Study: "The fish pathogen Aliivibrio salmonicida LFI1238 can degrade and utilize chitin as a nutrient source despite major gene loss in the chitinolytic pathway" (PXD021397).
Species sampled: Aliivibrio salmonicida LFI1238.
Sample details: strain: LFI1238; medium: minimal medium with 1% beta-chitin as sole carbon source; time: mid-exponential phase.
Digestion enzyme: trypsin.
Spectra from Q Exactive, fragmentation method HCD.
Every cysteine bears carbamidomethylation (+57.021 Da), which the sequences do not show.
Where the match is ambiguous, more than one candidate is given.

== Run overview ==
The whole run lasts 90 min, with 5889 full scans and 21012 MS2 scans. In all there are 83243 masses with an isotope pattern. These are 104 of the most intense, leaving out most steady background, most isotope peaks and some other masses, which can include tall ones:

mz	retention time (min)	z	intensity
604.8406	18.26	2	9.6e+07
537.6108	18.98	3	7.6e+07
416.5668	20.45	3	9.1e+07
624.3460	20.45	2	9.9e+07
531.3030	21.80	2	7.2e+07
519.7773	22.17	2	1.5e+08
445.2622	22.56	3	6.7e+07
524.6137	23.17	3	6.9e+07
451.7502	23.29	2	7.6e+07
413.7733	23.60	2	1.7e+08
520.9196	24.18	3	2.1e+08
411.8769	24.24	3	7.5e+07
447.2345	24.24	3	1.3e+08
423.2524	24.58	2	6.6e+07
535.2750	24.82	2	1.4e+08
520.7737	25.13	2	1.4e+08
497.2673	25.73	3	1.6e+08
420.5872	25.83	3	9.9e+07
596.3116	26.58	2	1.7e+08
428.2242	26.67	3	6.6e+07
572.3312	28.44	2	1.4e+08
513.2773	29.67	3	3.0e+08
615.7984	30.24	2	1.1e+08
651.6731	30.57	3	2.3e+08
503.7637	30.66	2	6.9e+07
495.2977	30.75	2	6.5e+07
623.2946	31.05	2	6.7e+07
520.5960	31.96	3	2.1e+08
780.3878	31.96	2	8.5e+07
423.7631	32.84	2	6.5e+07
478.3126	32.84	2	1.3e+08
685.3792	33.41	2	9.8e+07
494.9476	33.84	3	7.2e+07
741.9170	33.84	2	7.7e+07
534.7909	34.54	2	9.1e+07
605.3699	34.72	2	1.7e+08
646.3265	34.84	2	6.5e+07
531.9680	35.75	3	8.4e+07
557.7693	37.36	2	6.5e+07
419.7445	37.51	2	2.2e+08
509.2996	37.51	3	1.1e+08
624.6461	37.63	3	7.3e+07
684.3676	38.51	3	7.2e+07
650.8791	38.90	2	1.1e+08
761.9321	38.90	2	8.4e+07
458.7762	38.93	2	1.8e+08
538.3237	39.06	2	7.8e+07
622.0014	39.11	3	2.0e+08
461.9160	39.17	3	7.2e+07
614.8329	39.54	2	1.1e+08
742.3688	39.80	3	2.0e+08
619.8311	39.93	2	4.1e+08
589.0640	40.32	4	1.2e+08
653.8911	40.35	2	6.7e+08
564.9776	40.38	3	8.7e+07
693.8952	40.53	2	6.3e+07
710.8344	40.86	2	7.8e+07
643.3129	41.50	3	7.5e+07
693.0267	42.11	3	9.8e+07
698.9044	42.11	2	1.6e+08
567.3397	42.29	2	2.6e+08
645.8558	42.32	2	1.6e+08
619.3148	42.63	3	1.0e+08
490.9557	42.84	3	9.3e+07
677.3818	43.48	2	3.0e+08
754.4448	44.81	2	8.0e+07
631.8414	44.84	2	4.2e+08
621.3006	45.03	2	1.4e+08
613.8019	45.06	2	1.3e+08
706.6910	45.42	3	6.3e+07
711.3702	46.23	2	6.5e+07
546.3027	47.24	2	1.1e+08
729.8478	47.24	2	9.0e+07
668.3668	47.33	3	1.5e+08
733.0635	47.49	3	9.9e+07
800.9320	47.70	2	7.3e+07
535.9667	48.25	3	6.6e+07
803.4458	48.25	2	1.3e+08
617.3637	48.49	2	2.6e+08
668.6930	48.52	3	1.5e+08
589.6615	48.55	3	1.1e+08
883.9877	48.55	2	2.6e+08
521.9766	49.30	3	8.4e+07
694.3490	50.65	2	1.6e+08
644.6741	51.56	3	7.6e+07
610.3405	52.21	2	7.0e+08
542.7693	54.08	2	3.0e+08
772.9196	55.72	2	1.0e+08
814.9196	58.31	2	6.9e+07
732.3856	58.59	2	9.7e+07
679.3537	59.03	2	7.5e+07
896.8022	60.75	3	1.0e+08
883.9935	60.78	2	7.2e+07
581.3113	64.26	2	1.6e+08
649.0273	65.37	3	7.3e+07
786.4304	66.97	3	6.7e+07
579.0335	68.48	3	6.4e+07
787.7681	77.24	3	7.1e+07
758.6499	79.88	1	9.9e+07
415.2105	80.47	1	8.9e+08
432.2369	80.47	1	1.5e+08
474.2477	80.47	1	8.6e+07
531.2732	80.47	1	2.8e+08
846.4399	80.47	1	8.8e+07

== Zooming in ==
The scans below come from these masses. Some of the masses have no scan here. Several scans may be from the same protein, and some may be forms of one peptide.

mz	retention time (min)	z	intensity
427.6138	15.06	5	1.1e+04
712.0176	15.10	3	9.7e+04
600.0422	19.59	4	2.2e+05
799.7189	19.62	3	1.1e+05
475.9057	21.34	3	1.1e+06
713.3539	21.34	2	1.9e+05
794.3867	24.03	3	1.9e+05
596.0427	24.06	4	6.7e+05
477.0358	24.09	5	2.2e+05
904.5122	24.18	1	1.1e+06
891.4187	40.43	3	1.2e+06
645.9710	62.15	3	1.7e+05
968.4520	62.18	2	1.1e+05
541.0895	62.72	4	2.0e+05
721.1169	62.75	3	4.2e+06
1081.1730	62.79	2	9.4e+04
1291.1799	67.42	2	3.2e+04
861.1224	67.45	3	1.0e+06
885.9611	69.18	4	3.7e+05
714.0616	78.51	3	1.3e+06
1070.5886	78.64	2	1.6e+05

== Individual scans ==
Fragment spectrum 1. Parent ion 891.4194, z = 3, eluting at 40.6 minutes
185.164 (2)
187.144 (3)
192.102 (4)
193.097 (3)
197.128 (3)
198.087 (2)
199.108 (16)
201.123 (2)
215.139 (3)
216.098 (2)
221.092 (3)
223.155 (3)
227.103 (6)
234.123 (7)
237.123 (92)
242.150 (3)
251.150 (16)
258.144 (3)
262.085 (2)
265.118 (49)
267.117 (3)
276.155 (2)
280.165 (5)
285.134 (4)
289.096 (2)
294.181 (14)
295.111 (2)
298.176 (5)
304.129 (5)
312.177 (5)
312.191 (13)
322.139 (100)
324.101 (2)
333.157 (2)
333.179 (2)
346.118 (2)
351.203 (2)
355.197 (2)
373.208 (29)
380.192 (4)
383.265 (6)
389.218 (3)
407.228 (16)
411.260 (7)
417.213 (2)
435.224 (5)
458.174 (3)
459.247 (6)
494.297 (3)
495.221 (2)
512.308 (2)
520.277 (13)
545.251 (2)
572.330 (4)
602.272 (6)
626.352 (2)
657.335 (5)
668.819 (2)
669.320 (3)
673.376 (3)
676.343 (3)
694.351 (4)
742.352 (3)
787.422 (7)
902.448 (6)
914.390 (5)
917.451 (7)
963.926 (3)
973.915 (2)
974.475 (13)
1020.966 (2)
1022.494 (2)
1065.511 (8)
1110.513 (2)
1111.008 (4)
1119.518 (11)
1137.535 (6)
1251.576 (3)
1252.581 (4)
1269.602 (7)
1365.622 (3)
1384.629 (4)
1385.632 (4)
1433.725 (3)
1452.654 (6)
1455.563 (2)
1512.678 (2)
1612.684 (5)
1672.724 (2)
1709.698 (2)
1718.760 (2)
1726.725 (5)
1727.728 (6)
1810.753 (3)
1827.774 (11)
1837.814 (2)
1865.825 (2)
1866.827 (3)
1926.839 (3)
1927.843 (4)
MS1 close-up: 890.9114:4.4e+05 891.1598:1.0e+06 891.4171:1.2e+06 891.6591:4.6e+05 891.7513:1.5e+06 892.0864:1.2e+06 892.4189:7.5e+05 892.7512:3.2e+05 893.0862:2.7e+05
Fragment assignments:
* 276.155 = y2
* 373.208 = y3
* 520.277 = y4
* 657.335 = y5
* 917.451 = y7
* 974.475 = y8
* 1137.535 = y9
* 1251.576 = y10
* 1365.622 = y11
* 1452.654 = y12
* 1612.684 = y13
* 1726.725 = y14
* 1827.774 = y15
* 914.390 = y15 2+
* 1926.839 = y16
* 963.926 = y16 2+
* 1119.518 = y19 2+
* 265.118 = b2
* 322.139 = b3
* 435.224 = b4
* 258.144 = y2-H2O
* 355.197 = y3-H2O
* 1709.698 = y14-NH3
* 1810.753 = y15-NH3
* 1110.513 = y19-H2O 2+
* 1111.008 = y19-NH3 2+
* 304.129 = b3-H2O
* 417.213 = b4-H2O
* 237.123 = a2
* 407.228 = a4
* 187.144 = internal-TI-CO
* 193.097 = internal-YG-CO
* 197.128 = internal-TI-H2O
* 198.087 = internal-TN-H2O
* 199.108 = internal-PT
* 201.123 = internal-VT
* 215.139 = internal-TI
* 216.098 = internal-TN
* 221.092 = internal-YG
* 227.103 = internal-PE
* 285.134 = internal-HF
* 294.181 = internal-LPT-H2O
* 312.191 = internal-LPT
* 411.260 = internal-PTIV
* 512.308 = internal-PTIVT
* 545.251 = internal-PYHF
* 626.352 = internal-PTIVTN
* 1252.581 = y10 isotope
* 1727.728 = y14 isotope
* 1927.843 = y16 isotope
Top hit: TYGLPTIVTNCSNNYGPYHFPEK
ID confidence: very high, 98%
Apparently also in the isolation window: LHEDKAPVTCANFLQYCQDGFYDNTLFHR (4+, m/z 890.66): b2 251.150, y2 312.177, b3 380.192, y3 459.247, b4 495.221, y4 572.330, y5 673.376, b6 694.351, y6 787.422, y7 902.448, y8 1065.511, y10 1269.602, y11 1384.629, y12 1512.678, y13 1672.724

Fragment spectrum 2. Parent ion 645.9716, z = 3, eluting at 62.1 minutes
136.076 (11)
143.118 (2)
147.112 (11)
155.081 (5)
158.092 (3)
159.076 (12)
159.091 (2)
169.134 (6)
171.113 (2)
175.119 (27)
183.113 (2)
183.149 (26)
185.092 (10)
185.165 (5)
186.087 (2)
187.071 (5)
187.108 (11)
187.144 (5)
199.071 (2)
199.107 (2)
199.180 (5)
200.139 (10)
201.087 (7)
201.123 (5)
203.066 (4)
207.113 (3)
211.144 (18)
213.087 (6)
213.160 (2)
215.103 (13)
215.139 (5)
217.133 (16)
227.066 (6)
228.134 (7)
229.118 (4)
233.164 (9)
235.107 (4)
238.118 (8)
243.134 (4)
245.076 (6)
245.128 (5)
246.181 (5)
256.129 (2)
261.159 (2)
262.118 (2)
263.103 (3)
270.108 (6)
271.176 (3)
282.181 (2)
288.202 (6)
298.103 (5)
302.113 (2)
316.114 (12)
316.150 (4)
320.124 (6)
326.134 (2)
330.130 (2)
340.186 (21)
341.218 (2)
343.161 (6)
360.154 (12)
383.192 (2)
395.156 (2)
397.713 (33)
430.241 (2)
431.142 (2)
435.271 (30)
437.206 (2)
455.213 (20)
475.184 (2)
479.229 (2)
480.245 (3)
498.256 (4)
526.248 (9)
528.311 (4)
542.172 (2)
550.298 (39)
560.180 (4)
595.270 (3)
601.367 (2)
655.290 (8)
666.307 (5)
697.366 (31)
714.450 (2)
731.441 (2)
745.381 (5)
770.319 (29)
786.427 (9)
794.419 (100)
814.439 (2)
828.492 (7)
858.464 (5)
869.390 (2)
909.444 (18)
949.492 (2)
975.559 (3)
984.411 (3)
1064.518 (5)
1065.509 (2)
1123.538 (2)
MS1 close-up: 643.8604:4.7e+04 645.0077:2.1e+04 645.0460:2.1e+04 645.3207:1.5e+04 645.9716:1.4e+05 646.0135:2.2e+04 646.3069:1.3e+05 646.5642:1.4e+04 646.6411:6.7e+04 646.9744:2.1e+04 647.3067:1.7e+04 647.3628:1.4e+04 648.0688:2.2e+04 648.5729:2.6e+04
Fragment assignments:
* 175.119 = y1
* 288.202 = y2
* 435.271 = y3
* 550.298 = y4
* 697.366 = y5
* 794.419 = y6
* 397.713 = y6 2+
* 909.444 = y7
* 1123.538 = y9
* 159.076 = b2
* 256.129 = b3
* 498.256 = b5
* 158.092 = y1-NH3
* 271.176 = y2-NH3
* 238.118 = b3-H2O
* 480.245 = b5-H2O
* 595.270 = b6-H2O
* 666.307 = b7-H2O
* 228.134 = a3
* 171.113 = internal-TP-CO
* 183.149 = internal-PL-CO
* 185.092 = internal-DP-CO
* 187.071 = internal-DA
* 187.108 = internal-DV-CO
* 199.107 = internal-TP
* 201.087 = internal-AE
* 211.144 = internal-PL
* 213.087 = internal-DP
* 215.103 = internal-DV
* 215.139 = internal-LE-CO
* 217.133 = internal-PF-CO
* 227.066 = internal-ED-H2O
* 233.164 = internal-FI-CO
* 235.107 = internal-FD-CO
* 243.134 = internal-LE
* 245.076 = internal-ED
* 245.128 = internal-PF
* 261.159 = internal-FI
* 263.103 = internal-FD
* 298.103 = internal-EDA-H2O
* 316.114 = internal-EDA
* 330.130 = internal-DVD
* 340.186 = internal-PLE
* 360.154 = internal-DPF
* 431.142 = internal-DAED
* 455.213 = internal-PLED
* 475.184 = internal-DPFD
* 526.248 = internal-PLEDA
* 655.290 = internal-PLEDAE
Top hit: GTPLEDAEDVDPFDFIR
ID confidence: very high, 99%

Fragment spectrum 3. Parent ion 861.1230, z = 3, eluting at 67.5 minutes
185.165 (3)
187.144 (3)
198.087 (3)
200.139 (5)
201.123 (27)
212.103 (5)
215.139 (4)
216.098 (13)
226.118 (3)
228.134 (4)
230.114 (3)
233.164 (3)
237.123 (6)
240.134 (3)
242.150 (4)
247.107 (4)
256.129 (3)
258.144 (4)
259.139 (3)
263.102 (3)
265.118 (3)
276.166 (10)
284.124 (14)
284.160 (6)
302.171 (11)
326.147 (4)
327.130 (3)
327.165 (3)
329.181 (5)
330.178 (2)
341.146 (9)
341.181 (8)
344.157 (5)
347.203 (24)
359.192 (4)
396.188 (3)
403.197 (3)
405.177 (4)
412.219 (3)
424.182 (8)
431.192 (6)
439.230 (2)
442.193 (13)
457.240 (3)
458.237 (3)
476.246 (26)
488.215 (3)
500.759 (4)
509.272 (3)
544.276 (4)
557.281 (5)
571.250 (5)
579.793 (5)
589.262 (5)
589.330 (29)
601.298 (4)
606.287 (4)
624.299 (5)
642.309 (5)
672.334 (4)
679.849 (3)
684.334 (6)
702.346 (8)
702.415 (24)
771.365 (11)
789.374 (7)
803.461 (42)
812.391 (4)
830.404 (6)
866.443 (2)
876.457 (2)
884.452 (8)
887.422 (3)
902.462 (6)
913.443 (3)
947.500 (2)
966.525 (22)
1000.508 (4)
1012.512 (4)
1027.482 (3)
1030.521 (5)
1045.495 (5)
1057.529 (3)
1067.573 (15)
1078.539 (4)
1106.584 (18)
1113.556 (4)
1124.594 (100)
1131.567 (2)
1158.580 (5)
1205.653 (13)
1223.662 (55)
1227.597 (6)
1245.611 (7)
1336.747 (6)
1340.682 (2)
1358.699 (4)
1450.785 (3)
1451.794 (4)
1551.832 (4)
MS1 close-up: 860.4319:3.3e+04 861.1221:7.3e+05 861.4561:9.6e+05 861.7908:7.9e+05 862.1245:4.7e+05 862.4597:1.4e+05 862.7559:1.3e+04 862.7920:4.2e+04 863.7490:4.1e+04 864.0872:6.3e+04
Fragment assignments:
* 276.166 = y2
* 347.203 = y3
* 476.246 = y4
* 589.330 = y5
* 702.415 = y6
* 803.461 = y7
* 966.525 = y8
* 1067.573 = y9
* 1124.594 = y10
* 1223.662 = y11
* 1336.747 = y12
* 1450.785 = y13
* 1551.832 = y14
* 201.123 = b2
* 302.171 = b3
* 359.192 = b4
* 642.309 = b7
* 789.374 = b8
* 902.462 = b9
* 1030.521 = b10
* 1131.567 = b11
* 1245.611 = b12
* 1358.699 = b13
* 259.139 = y2-NH3
* 330.178 = y3-NH3
* 458.237 = y4-H2O
* 230.114 = y4-NH3 2+
* 1106.584 = y10-H2O
* 1205.653 = y11-H2O
* 284.160 = b3-H2O
* 341.181 = b4-H2O
* 509.272 = b6-H2O
* 624.299 = b7-H2O
* 771.365 = b8-H2O
* 884.452 = b9-H2O
* 1012.512 = b10-H2O
* 1113.556 = b11-H2O
* 1227.597 = b12-H2O
* 1340.682 = b13-H2O
* 187.144 = internal-IT-CO
* 198.087 = internal-TN-H2O
* 200.139 = internal-NI-CO
* 215.139 = internal-IT
* 216.098 = internal-TN
* 226.118 = internal-GPA
* 228.134 = internal-NI
* 237.123 = internal-TY-CO
* 240.134 = internal-VGT-H2O
* 242.150 = internal-IQ
* 247.107 = internal-TY-H2O
* 256.129 = internal-TGP
* 258.144 = internal-VGT
* 263.102 = internal-DF
* 265.118 = internal-TY
* 284.124 = internal-PAD
* 326.147 = internal-QTN-H2O
* 327.165 = internal-TGPA
* 329.181 = internal-TNI
* 341.146 = internal-GPAD
* 344.157 = internal-QTN
* 431.192 = internal-PADF
* 457.240 = internal-IQTN
* 544.276 = internal-PADFI
* 672.334 = internal-PADFIQ
* 1451.794 = y13 isotope
Top hit: SITGPADFIQTNIVGTYTLLEATR
ID confidence: very high, 99%

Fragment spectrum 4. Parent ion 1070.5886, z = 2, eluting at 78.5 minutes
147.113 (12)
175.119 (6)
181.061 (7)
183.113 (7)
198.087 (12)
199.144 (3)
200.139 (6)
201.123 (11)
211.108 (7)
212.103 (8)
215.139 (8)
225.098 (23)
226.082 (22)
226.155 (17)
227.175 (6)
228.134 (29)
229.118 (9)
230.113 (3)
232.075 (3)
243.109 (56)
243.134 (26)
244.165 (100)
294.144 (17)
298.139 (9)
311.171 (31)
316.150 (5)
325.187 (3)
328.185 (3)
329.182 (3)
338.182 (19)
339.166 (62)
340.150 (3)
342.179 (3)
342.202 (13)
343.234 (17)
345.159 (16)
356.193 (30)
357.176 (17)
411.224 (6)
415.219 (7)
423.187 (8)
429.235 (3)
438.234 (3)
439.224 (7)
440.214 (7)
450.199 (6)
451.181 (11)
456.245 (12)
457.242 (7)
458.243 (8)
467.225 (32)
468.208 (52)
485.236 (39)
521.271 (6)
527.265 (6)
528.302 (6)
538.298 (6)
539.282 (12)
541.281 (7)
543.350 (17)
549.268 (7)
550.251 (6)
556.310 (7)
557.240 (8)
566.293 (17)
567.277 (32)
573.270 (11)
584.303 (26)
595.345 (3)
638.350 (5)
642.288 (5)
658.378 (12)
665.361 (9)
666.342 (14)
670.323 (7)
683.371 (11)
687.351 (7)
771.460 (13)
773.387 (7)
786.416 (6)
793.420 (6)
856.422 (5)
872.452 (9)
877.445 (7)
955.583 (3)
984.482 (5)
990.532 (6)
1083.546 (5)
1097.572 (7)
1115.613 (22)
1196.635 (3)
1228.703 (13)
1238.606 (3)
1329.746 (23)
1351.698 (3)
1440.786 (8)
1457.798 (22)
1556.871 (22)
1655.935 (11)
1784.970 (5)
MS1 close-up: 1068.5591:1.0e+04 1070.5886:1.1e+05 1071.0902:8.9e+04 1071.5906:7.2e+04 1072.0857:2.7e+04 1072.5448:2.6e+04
Fragment assignments:
* 147.113 = y1
* 244.165 = y2
* 343.234 = y3
* 543.350 = y5
* 658.378 = y6
* 771.460 = y7
* 955.583 = y9
* 1115.613 = y10
* 1228.703 = y11
* 1329.746 = y12
* 1457.798 = y13
* 1556.871 = y14
* 1655.935 = y15
* 1784.970 = y16
* 243.109 = b2
* 356.193 = b3
* 485.236 = b4
* 584.303 = b5
* 683.371 = b6
* 226.155 = y2-H2O
* 1440.786 = y13-NH3
* 225.098 = b2-H2O
* 226.082 = b2-NH3
* 338.182 = b3-H2O
* 339.166 = b3-NH3
* 467.225 = b4-H2O
* 468.208 = b4-NH3
* 566.293 = b5-H2O
* 567.277 = b5-NH3
* 665.361 = b6-H2O
* 666.342 = b6-NH3
* 793.420 = b7-H2O
* 1351.698 = b12-H2O
* 457.242 = a4
* 556.310 = a5
* 183.113 = internal-SL-H2O
* 199.144 = internal-VV
* 200.139 = internal-NL-CO
* 201.123 = internal-SL
* 211.108 = internal-EV-H2O
* 212.103 = internal-QT-H2O
* 215.139 = internal-TI
* 227.175 = internal-IL
* 228.134 = internal-NL
* 229.118 = internal-EV
* 230.113 = internal-QT
* 232.075 = internal-CA
* 243.134 = internal-LE
* 298.139 = internal-LDS-H2O
* 311.171 = internal-VQT-H2O
* 316.150 = internal-LDS
* 328.185 = internal-EVV
* 329.182 = internal-VQT
* 342.202 = internal-LEV
* 345.159 = internal-ICA
* 357.176 = internal-NLE
* 415.219 = internal-DSLV
* 429.235 = internal-ILDS
* 456.245 = internal-NLEV
* 458.243 = internal-ICAI
Top hit: QNLEVVQTICAILDSLVPK
ID confidence: very high, 99%

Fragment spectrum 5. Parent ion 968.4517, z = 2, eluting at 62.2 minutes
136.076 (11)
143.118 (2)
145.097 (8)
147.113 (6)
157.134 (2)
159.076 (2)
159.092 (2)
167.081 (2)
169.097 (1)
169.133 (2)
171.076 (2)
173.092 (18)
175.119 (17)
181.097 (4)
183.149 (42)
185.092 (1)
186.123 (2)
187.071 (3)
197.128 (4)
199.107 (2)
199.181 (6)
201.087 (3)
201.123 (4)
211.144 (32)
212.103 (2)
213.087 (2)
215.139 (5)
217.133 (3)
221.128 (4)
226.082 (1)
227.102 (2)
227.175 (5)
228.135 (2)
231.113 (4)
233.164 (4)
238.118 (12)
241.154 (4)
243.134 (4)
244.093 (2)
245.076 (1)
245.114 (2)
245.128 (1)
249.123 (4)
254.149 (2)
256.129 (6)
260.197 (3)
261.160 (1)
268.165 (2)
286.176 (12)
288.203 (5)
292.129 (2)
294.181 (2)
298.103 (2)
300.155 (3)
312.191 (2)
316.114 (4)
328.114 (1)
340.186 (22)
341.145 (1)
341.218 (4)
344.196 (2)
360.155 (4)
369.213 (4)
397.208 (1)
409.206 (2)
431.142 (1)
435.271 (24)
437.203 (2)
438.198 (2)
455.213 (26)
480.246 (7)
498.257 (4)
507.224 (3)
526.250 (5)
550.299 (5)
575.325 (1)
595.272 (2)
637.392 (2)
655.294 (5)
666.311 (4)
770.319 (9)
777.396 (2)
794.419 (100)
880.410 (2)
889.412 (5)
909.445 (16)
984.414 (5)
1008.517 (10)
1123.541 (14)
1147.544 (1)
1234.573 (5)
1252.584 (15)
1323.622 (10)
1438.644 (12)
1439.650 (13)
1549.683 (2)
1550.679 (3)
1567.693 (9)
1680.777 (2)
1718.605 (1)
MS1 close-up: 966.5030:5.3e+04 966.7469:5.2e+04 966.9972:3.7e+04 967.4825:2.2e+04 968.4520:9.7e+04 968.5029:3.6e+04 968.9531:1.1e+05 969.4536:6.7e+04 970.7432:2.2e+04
Same neutral mass as scan 2, in a different charge state and at about the same time. Shared peaks include that scan's b5, y1, y2, y3, y4, y6, y7 and y9.
Fragment assignments:
* 175.119 = y1
* 288.203 = y2
* 435.271 = y3
* 550.299 = y4
* 794.419 = y6
* 909.445 = y7
* 1008.517 = y8
* 1123.541 = y9
* 1252.584 = y10
* 1323.622 = y11
* 1438.644 = y12
* 1567.693 = y13
* 1680.777 = y14
* 889.412 = y15 2+
* 159.076 = b2
* 256.129 = b3
* 369.213 = b4
* 498.257 = b5
* 777.396 = y6-NH3
* 1234.573 = y10-H2O
* 1549.683 = y13-H2O
* 880.410 = y15-H2O 2+
* 238.118 = b3-H2O
* 480.246 = b5-H2O
* 595.272 = b6-H2O
* 666.311 = b7-H2O
* 228.135 = a3
* 341.218 = a4
* 173.092 = internal-AE-CO
* 181.097 = internal-TP-H2O
* 183.149 = internal-PL-CO
* 185.092 = internal-DP-CO
* 187.071 = internal-DA
* 199.107 = internal-TP
* 201.087 = internal-AE
* 211.144 = internal-PL
* 213.087 = internal-DP
* 215.139 = internal-LE-CO
* 217.133 = internal-PF-CO
* 233.164 = internal-FI-CO
* 243.134 = internal-LE
* 245.076 = internal-ED
* 245.128 = internal-PF
* 261.160 = internal-FI
* 294.181 = internal-TPL-H2O
* 298.103 = internal-EDA-H2O
* 312.191 = internal-TPL
* 316.114 = internal-EDA
* 340.186 = internal-PLE
* 360.155 = internal-DPF
* 431.142 = internal-DAED
* 455.213 = internal-PLED
* 507.224 = internal-PFDF
* 526.250 = internal-PLEDA
* 655.294 = internal-PLEDAE
* 1439.650 = y12 isotope
Top hit: GTPLEDAEDVDPFDFIR
ID confidence: very high, 99%

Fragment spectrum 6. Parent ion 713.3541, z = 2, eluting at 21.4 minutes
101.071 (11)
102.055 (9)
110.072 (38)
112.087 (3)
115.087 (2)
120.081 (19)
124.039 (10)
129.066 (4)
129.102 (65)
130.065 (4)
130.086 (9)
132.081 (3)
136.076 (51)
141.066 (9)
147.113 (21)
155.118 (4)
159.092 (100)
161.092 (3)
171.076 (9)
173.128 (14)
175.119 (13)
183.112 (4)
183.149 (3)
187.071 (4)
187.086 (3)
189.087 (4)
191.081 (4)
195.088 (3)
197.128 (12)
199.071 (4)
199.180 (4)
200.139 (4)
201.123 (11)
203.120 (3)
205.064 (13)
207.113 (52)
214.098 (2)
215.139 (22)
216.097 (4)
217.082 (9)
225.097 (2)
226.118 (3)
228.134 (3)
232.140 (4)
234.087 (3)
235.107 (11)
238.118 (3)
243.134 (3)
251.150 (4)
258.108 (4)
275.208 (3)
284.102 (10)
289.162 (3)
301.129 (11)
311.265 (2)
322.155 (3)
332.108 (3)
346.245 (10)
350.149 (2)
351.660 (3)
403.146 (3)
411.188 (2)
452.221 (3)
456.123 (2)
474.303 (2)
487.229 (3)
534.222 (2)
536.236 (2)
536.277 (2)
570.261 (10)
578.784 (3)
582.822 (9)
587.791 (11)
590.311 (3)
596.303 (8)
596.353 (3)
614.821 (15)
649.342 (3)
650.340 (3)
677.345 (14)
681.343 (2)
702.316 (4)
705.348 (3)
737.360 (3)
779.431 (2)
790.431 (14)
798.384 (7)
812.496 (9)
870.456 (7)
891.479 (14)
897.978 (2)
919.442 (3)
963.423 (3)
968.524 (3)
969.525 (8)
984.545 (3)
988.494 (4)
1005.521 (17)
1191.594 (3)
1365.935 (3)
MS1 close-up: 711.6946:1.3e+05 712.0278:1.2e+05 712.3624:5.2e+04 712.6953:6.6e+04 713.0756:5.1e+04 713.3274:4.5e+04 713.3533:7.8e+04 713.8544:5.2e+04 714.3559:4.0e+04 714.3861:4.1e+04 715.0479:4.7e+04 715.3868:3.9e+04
Fragment assignments:
* 147.113 = y1
* 275.208 = y2
* 346.245 = y3
* 590.311 = y5
* 677.345 = y6
* 790.431 = y7
* 891.479 = y8
* 1005.521 = y9
* 1191.594 = y10
* 596.303 = y10 2+
* 235.107 = b2
* 129.102 = y1-H2O
* 130.086 = y1-NH3
* 988.494 = y9-NH3
* 587.791 = y10-NH3 2+
* 207.113 = a2
* 332.108 = internal-SED
* 403.146 = internal-SEDA
* 102.055 = immonium E
* 136.076 = immonium Y
* 159.092 = immonium W
Top hit: AYWNTLSEDAKK
ID confidence: very high, 99%

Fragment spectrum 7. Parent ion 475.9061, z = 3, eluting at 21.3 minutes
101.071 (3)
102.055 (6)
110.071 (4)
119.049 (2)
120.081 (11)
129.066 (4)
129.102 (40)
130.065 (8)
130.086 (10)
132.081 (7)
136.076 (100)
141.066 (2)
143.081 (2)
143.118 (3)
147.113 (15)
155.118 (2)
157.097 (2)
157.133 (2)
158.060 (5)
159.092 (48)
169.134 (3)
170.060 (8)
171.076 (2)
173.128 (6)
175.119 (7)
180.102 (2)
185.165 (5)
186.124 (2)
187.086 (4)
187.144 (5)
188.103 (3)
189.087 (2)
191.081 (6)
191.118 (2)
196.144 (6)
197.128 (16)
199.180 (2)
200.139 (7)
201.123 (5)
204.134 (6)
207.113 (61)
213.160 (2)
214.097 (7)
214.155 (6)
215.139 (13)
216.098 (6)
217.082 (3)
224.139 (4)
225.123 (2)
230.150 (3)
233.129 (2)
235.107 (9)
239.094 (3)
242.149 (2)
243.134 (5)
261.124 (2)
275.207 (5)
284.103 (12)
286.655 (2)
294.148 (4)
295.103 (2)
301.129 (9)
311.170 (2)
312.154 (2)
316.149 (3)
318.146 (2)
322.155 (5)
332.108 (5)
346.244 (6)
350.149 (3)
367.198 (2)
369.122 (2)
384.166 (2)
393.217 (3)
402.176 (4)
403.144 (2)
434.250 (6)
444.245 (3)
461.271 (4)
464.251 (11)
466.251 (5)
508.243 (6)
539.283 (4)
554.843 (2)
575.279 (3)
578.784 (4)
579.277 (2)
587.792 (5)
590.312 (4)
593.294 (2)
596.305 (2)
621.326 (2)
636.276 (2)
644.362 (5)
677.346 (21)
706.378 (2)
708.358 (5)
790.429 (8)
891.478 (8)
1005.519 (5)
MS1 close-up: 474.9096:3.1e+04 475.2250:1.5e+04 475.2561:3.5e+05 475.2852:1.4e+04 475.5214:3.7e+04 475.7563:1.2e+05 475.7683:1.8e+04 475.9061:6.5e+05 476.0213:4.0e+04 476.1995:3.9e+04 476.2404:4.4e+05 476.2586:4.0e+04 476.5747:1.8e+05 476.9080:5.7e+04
The same neutral mass as scan 6, at another charge and at about the same time. Recurring here: that scan's y2, y3, y5, y6, y7, y8, y9 and y10 2+.
Fragment assignments:
* 147.113 = y1
* 275.207 = y2
* 346.244 = y3
* 461.271 = y4
* 590.312 = y5
* 677.346 = y6
* 790.429 = y7
* 891.478 = y8
* 1005.519 = y9
* 596.305 = y10 2+
* 235.107 = b2
* 636.276 = b5
* 129.102 = y1-H2O
* 130.086 = y1-NH3
* 444.245 = y4-NH3
* 286.655 = y5-H2O 2+
* 587.792 = y10-NH3 2+
* 207.113 = a2
* 173.128 = internal-LS-CO
* 187.144 = internal-TL-CO
* 188.103 = internal-NT-CO
* 189.087 = internal-SE-CO
* 197.128 = internal-TL-H2O
* 200.139 = internal-AK
* 201.123 = internal-LS
* 215.139 = internal-TL
* 216.098 = internal-NT
* 217.082 = internal-SE
* 301.129 = internal-WN
* 322.155 = internal-YW-CO
* 332.108 = internal-SED
* 350.149 = internal-YW
* 384.166 = internal-WNT-H2O
* 402.176 = internal-WNT
* 403.144 = internal-SEDA
* 102.055 = immonium E
* 136.076 = immonium Y
* 159.092 = immonium W
Top hit: AYWNTLSEDAKK
ID confidence: very high, 99%
Apparently also in the isolation window: QLSLDVM[Oxidation]K (2+, m/z 475.26): b2 242.149, y2 294.148, y3 393.217, y4 508.243, y5 621.326, y6 708.358

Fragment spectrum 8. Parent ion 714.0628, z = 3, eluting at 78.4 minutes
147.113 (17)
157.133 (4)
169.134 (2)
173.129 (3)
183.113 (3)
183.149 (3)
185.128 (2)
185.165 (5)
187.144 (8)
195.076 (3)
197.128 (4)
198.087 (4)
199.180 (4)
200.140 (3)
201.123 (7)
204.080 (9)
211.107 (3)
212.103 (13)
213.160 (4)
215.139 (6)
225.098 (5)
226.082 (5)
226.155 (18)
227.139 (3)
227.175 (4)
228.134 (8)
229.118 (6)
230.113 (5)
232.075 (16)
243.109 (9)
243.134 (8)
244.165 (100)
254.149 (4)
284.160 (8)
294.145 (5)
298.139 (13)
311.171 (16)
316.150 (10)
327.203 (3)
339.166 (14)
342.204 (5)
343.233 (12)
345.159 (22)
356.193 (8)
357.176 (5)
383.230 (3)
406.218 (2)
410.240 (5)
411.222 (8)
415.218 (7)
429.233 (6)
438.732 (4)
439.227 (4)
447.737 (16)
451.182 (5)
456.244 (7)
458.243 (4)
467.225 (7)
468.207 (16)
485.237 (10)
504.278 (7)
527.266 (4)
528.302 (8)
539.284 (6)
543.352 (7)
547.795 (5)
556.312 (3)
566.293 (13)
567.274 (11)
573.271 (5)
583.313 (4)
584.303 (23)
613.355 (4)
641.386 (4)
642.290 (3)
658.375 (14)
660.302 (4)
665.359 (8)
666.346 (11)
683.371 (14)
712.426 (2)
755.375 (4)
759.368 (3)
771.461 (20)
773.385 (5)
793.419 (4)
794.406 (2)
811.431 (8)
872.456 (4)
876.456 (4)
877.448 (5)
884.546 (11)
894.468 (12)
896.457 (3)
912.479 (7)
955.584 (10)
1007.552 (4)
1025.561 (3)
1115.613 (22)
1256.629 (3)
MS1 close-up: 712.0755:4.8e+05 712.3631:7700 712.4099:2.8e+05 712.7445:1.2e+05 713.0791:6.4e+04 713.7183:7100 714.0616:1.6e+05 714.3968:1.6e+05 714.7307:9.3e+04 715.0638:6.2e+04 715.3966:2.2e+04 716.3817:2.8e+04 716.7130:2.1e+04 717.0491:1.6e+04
Same neutral mass as scan 4, in a different charge state and at about the same time. Shared peaks include scan 4's y1, y2, y3, y5, y6, y7, y9 and y10.
Fragment assignments:
* 147.113 = y1
* 244.165 = y2
* 343.233 = y3
* 543.352 = y5
* 658.375 = y6
* 771.461 = y7
* 884.546 = y8
* 955.584 = y9
* 1115.613 = y10
* 243.109 = b2
* 356.193 = b3
* 485.237 = b4
* 584.303 = b5
* 683.371 = b6
* 811.431 = b7
* 912.479 = b8
* 1025.561 = b9
* 1256.629 = b11
* 226.155 = y2-H2O
* 227.139 = y2-NH3
* 225.098 = b2-H2O
* 226.082 = b2-NH3
* 339.166 = b3-NH3
* 467.225 = b4-H2O
* 468.207 = b4-NH3
* 566.293 = b5-H2O
* 567.274 = b5-NH3
* 665.359 = b6-H2O
* 666.346 = b6-NH3
* 793.419 = b7-H2O
* 794.406 = b7-NH3
* 894.468 = b8-H2O
* 1007.552 = b9-H2O
* 556.312 = a5
* 157.133 = internal-AI-CO
* 169.134 = internal-VP-CO
* 173.129 = internal-SL-CO
* 183.113 = internal-SL-H2O
* 185.128 = internal-AI
* 185.165 = internal-LV-CO
* 187.144 = internal-TI-CO
* 197.128 = internal-VP
* 199.180 = internal-IL-CO
* 200.140 = internal-NL-CO
* 201.123 = internal-SL
* 204.080 = internal-CA-CO
* 211.107 = internal-EV-H2O
* 212.103 = internal-QT-H2O
* 213.160 = internal-LV
* 215.139 = internal-TI
* 227.175 = internal-IL
* 228.134 = internal-NL
* 229.118 = internal-EV
* 230.113 = internal-QT
* 232.075 = internal-CA
* 243.134 = internal-LE
* 298.139 = internal-LDS-H2O
* 316.150 = internal-LDS
* 327.203 = internal-VVQ
* 342.204 = internal-LEV
* 345.159 = internal-ICA
* 357.176 = internal-NLE
* 415.218 = internal-DSLV
* 429.233 = internal-ILDS
* 456.244 = internal-NLEV
* 458.243 = internal-ICAI
Top hit: QNLEVVQTICAILDSLVPK
ID confidence: very high, 99%

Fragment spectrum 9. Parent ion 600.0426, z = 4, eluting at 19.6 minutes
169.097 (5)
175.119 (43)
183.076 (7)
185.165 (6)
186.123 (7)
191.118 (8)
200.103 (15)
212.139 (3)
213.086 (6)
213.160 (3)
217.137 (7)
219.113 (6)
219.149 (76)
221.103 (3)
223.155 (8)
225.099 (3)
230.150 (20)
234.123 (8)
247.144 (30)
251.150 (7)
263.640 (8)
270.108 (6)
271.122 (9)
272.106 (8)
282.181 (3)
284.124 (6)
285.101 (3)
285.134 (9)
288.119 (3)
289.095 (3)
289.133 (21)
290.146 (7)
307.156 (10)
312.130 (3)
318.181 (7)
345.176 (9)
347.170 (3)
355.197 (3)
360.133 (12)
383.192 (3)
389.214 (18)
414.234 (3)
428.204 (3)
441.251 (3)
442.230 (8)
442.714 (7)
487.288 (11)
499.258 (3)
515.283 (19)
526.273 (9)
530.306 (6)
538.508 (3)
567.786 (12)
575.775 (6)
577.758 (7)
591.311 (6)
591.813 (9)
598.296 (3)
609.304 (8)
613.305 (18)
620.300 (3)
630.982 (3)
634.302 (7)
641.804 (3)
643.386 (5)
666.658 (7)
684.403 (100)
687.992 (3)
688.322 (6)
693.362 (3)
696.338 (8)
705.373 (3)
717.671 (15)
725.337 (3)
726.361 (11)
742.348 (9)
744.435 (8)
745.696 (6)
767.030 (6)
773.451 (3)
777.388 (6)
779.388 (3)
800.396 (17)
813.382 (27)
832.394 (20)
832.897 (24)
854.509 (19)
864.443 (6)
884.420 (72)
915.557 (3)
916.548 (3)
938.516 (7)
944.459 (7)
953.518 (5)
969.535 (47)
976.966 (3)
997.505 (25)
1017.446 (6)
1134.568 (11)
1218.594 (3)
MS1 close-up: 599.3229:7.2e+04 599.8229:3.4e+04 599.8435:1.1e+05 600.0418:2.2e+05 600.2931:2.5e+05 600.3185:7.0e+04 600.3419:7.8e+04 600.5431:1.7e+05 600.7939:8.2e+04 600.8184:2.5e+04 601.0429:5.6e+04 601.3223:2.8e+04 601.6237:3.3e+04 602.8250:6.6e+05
Fragment assignments:
* 175.119 = y1
* 290.146 = y2
* 389.214 = y3
* 526.273 = y4
* 263.640 = y4 2+
* 613.305 = y5
* 307.156 = y5 2+
* 742.348 = y6
* 813.382 = y7
* 884.420 = y8
* 442.714 = y8 2+
* 997.505 = y9
* 499.258 = y9 2+
* 1134.568 = y10
* 567.786 = y10 2+
* 726.361 = y13 2+
* 832.394 = y15 2+
* 717.671 = y19 3+
* 538.508 = y19 4+
* 247.144 = b2
* 318.181 = b3
* 800.396 = y15-CH4SO 2+
* 219.149 = a2
* 191.118 = internal-FA-CO
* 200.103 = internal-AQ
* 213.086 = internal-PD
* 219.113 = internal-FA
* 223.155 = internal-HL-CO
* 225.099 = internal-SH
* 251.150 = internal-HL
* 270.108 = internal-AES-H2O
* 284.124 = internal-PDA
* 285.101 = internal-M[Oxidation]H
* 288.119 = internal-AES
* 289.095 = internal-QC
* 289.133 = internal-CK
* 347.170 = internal-FAQ
* 360.133 = internal-AQC
* 383.192 = internal-PDAV
* 832.897 = y15 2+ isotope
Top hit: VFAQCKPDAVM[Oxidation]HLAAESHVDR
ID confidence: very high, 99%
Apparently also in the isolation window: TKDGIPAIVER (2+, m/z 599.84): b2 230.150, b3 345.176, b5 515.283, y6 684.403, y8 854.509, y9 969.535

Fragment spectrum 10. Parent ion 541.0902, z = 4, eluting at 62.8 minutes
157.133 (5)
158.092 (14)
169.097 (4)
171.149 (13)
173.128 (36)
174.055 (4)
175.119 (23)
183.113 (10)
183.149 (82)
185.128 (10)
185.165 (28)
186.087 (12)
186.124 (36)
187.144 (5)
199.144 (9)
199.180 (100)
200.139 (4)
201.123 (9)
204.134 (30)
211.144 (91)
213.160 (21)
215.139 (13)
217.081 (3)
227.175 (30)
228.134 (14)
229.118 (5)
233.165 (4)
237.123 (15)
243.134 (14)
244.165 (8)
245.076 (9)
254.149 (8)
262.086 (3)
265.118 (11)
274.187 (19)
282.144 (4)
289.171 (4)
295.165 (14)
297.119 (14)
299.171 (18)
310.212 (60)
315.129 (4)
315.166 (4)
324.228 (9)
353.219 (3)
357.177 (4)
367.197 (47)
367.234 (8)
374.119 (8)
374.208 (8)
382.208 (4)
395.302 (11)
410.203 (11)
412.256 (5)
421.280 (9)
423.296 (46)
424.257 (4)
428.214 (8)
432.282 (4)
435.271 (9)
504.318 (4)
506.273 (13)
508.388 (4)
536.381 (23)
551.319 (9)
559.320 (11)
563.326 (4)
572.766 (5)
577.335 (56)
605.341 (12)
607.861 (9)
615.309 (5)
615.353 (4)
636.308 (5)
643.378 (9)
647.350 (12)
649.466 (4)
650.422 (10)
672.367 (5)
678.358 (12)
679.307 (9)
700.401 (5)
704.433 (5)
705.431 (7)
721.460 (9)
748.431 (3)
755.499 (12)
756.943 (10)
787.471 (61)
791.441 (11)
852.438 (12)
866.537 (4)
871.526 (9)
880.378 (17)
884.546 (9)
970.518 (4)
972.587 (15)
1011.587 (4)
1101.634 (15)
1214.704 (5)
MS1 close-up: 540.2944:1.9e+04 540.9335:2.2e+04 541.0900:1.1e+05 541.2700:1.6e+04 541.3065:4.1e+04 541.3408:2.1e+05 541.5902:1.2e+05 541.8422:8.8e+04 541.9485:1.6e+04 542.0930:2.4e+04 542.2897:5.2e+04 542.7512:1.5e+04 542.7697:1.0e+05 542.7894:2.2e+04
Fragment assignments:
* 204.134 = y2
* 367.197 = y3
* 577.335 = y5
* 289.171 = y5 2+
* 787.471 = y7
* 972.587 = y9
* 1101.634 = y10
* 551.319 = y10 2+
* 1214.704 = y11
* 607.861 = y11 2+
* 643.378 = y12 2+
* 700.401 = y13 2+
* 756.943 = y14 2+
* 227.175 = b2
* 324.228 = b3
* 536.381 = b5
* 649.466 = b6
* 186.124 = y2-H2O
* 748.431 = y14-NH3 2+
* 199.180 = a2
* 508.388 = a5
* 299.171 = internal-LNA
* 310.212 = internal-PLV
* 315.166 = internal-EGK
* 374.208 = internal-PIY
* 412.256 = internal-ILNA
* 421.280 = internal-PLPI
* 423.296 = internal-IPLV
* 428.214 = internal-NALE
* 650.422 = internal-PLVILN
Top hit: LIPLVILNALEGKPLPIYGK
ID confidence: very high, 99%

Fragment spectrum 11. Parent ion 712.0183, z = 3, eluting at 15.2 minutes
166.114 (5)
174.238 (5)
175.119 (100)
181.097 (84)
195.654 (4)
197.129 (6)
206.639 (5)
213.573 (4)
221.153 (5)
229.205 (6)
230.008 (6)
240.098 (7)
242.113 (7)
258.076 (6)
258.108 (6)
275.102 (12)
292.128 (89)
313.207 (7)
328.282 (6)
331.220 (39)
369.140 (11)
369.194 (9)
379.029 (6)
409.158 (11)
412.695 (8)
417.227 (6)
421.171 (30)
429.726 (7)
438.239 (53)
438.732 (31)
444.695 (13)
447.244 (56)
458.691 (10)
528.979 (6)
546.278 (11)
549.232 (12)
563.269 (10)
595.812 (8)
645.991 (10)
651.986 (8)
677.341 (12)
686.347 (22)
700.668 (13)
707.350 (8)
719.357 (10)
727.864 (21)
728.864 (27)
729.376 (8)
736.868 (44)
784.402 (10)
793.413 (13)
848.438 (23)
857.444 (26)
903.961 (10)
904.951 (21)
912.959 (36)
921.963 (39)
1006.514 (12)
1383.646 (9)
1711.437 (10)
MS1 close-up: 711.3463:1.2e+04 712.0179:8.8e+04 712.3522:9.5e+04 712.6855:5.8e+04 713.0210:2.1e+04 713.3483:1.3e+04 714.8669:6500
Fragment assignments:
* 175.119 = y1
* 331.220 = y2
* 166.114 = y2 2+
* 369.194 = y6 2+
* 447.244 = y7 2+
* 686.347 = y11 2+
* 736.868 = y12 2+
* 793.413 = y13 2+
* 857.444 = y14 2+
* 921.963 = y15 2+
* 292.128 = b2
* 421.171 = b3
* 549.232 = b4
* 313.207 = y2-H2O
* 438.239 = y7-H2O 2+
* 438.732 = y7-NH3 2+
* 546.278 = y9-H2O 2+
* 595.812 = y10-H2O 2+
* 677.341 = y11-H2O 2+
* 727.864 = y12-H2O 2+
* 784.402 = y13-H2O 2+
* 848.438 = y14-H2O 2+
* 912.959 = y15-H2O 2+
* 275.102 = b2-NH3
* 240.098 = internal-QE-H2O
* 258.108 = internal-QE
* 563.269 = internal-PGHDR
Top hit: YQEQITYVTDRPGHDRR
ID confidence: very high, 99%

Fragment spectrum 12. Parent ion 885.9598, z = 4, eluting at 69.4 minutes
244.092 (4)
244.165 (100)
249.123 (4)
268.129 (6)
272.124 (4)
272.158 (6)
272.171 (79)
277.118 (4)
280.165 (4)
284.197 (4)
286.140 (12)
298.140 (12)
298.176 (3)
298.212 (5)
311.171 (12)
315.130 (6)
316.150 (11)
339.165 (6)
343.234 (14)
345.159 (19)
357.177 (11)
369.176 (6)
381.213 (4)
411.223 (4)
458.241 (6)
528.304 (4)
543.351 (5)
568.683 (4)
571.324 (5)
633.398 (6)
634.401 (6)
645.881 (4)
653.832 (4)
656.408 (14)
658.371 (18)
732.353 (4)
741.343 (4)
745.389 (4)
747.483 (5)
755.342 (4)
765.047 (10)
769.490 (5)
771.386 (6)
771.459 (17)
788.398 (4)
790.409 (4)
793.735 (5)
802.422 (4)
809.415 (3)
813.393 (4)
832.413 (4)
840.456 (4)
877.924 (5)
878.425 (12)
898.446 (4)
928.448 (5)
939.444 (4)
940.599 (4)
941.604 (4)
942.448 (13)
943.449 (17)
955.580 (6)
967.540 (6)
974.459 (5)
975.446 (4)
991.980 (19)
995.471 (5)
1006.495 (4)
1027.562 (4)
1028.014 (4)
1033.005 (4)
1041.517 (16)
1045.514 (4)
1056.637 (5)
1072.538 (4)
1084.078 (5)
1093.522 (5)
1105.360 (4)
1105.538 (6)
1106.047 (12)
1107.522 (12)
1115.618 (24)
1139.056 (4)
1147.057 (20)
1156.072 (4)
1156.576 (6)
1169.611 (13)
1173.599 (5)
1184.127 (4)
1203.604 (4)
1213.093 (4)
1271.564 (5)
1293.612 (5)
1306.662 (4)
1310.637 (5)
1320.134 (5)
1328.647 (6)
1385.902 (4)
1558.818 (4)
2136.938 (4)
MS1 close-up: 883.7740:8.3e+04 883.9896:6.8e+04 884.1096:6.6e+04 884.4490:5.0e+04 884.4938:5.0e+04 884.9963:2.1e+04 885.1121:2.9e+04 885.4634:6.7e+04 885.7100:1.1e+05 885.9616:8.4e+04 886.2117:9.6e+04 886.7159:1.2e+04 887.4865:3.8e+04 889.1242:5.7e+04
Fragment assignments:
* 244.165 = y2
* 343.234 = y3
* 543.351 = y5
* 658.371 = y6
* 771.459 = y7
* 955.580 = y9
* 1115.618 = y10
* 286.140 = b3
* 1271.564 = b12
* 877.924 = b16 2+
* 942.448 = b17 2+
* 991.980 = b18 2+
* 1041.517 = b19 2+
* 1106.047 = b20 2+
* 1156.576 = b21 2+
* 771.386 = b21 3+
* 1213.093 = b22 2+
* 1328.647 = b24 2+
* 268.129 = b3-H2O
* 369.176 = b4-H2O
* 1033.005 = b19-NH3 2+
* 1320.134 = b24-NH3 2+
* 298.140 = internal-LDS-H2O
* 298.212 = internal-AIL
* 316.150 = internal-LDS
* 339.165 = internal-NLE-H2O
* 345.159 = internal-ICA
* 357.177 = internal-NLE
* 458.241 = internal-ICAI
* 878.425 = b16 2+ isotope
Top hit: VGETYNIGGHNEKQNLEVVQ[Deamidated]TICAILDSLVPK isolated at M+1
ID confidence: low, 45%
Other candidates: VGETYNIGGHNEKQNLEVVQTICAILDSLVPK isolated at M+2, low, 40%
Either deamidation, or the instrument picked a heavier isotope.

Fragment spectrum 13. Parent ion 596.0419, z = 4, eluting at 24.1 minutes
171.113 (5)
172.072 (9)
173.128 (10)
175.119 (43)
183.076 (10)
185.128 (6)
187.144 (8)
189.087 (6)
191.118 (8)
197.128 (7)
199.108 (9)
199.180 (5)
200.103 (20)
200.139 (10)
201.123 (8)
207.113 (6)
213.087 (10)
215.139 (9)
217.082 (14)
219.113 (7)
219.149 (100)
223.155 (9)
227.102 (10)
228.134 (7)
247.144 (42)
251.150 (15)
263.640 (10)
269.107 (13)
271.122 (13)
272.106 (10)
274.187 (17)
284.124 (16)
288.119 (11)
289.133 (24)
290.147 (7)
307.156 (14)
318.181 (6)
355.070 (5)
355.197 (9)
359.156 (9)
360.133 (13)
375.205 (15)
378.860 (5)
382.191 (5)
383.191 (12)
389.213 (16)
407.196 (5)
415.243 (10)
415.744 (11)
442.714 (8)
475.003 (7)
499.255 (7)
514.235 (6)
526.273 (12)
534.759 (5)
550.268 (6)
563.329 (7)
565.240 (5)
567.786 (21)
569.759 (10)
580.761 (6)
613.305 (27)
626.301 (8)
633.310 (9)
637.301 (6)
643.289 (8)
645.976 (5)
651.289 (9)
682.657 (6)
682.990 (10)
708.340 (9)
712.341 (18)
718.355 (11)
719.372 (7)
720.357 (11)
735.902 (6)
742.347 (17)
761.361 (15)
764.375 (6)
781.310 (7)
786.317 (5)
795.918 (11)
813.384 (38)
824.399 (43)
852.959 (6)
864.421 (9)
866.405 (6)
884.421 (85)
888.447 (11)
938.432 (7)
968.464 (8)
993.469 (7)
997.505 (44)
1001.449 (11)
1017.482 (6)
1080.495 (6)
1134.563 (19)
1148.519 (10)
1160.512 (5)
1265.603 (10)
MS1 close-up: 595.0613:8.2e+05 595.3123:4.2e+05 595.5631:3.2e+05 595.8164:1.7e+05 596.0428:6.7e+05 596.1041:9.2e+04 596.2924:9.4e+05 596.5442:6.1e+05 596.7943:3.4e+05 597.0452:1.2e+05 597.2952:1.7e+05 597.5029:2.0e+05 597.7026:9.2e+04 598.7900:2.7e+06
Relative to scan 9, the neutral mass is about 16.00 Da lighter. The peaks in common include scan 9's y6, y7, y8, y8 2+, y9, y9 2+, y10 and y10 2+. Moved by the same mass, divided by the ion's charge: scan 9's y13 2+ to 718.355, y15 2+ to 824.399, y19 3+ to 712.341.
Fragment assignments:
* 175.119 = y1
* 290.147 = y2
* 389.213 = y3
* 526.273 = y4
* 263.640 = y4 2+
* 613.305 = y5
* 307.156 = y5 2+
* 742.347 = y6
* 813.384 = y7
* 407.196 = y7 2+
* 884.421 = y8
* 442.714 = y8 2+
* 997.505 = y9
* 499.255 = y9 2+
* 1134.563 = y10
* 567.786 = y10 2+
* 378.860 = y10 3+
* 1265.603 = y11
* 633.310 = y11 2+
* 718.355 = y13 2+
* 824.399 = y15 2+
* 888.447 = y16 2+
* 968.464 = y17 2+
* 645.976 = y17 3+
* 712.341 = y19 3+
* 761.361 = y20 3+
* 247.144 = b2
* 318.181 = b3
* 1017.482 = b9
* 866.405 = y8-H2O
* 550.268 = b10-NH3 2+
* 219.149 = a2
* 171.113 = internal-AV
* 185.128 = internal-LA
* 189.087 = internal-ES-CO
* 191.118 = internal-FA-CO
* 200.103 = internal-AQ
* 213.087 = internal-PD
* 217.082 = internal-ES
* 219.113 = internal-FA
* 223.155 = internal-HL-CO
* 251.150 = internal-HL
* 269.107 = internal-MH
* 284.124 = internal-PDA
* 288.119 = internal-AES
* 289.133 = internal-CK
* 359.156 = internal-AAES
* 360.133 = internal-AQC
* 382.191 = internal-MHL
* 383.191 = internal-PDAV
* 514.235 = internal-PDAVM
* 651.289 = internal-PDAVMH
Top hit: VFAQCKPDAVMHLAAESHVDR
ID confidence: very high, 99%

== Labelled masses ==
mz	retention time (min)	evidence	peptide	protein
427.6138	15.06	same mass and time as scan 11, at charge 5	YQEQITYVTDRPGHDRR	rmlB
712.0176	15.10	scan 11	YQEQITYVTDRPGHDRR	rmlB
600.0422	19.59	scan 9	VFAQCKPDAVM[Oxidation]HLAAESHVDR	rmlB
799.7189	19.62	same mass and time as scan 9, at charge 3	VFAQCKPDAVM[Oxidation]HLAAESHVDR	rmlB
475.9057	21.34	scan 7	AYWNTLSEDAKK	rmlB
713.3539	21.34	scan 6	AYWNTLSEDAKK	rmlB
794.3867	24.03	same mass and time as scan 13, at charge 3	VFAQCKPDAVMHLAAESHVDR	rmlB
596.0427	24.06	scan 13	VFAQCKPDAVMHLAAESHVDR	rmlB
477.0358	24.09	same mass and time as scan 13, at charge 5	VFAQCKPDAVMHLAAESHVDR	rmlB
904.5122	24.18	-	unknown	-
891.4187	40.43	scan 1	TYGLPTIVTNCSNNYGPYHFPEK	rmlB
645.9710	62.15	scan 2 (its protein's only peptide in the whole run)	GTPLEDAEDVDPFDFIR	bioB (rests on one peptide)
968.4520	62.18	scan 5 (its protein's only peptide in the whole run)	GTPLEDAEDVDPFDFIR	bioB (rests on one peptide)
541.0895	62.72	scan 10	LIPLVILNALEGKPLPIYGK	rmlB
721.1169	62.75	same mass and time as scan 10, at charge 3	LIPLVILNALEGKPLPIYGK	rmlB
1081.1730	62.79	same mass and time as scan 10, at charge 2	LIPLVILNALEGKPLPIYGK	rmlB
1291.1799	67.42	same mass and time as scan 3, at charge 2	SITGPADFIQTNIVGTYTLLEATR	rmlB
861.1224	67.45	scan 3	SITGPADFIQTNIVGTYTLLEATR	rmlB
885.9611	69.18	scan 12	VGETYNIGGHNEKQNLEVVQ[Deamidated]TICAILDSLVPK isolated at M+1 (uncertain)	rmlB
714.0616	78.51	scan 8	QNLEVVQTICAILDSLVPK	rmlB
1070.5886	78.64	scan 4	QNLEVVQTICAILDSLVPK	rmlB

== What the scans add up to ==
- Scans 1, 3, 4, 6, 7, 8, 9, 10, 11, 12 and 13: 8 peptides of dTDP-glucose 4,6-dehydratase (rmlB, B6EHC6). These scans cover residues 68-124, 190-232, 258-289 and 293-309 of its 371 residues.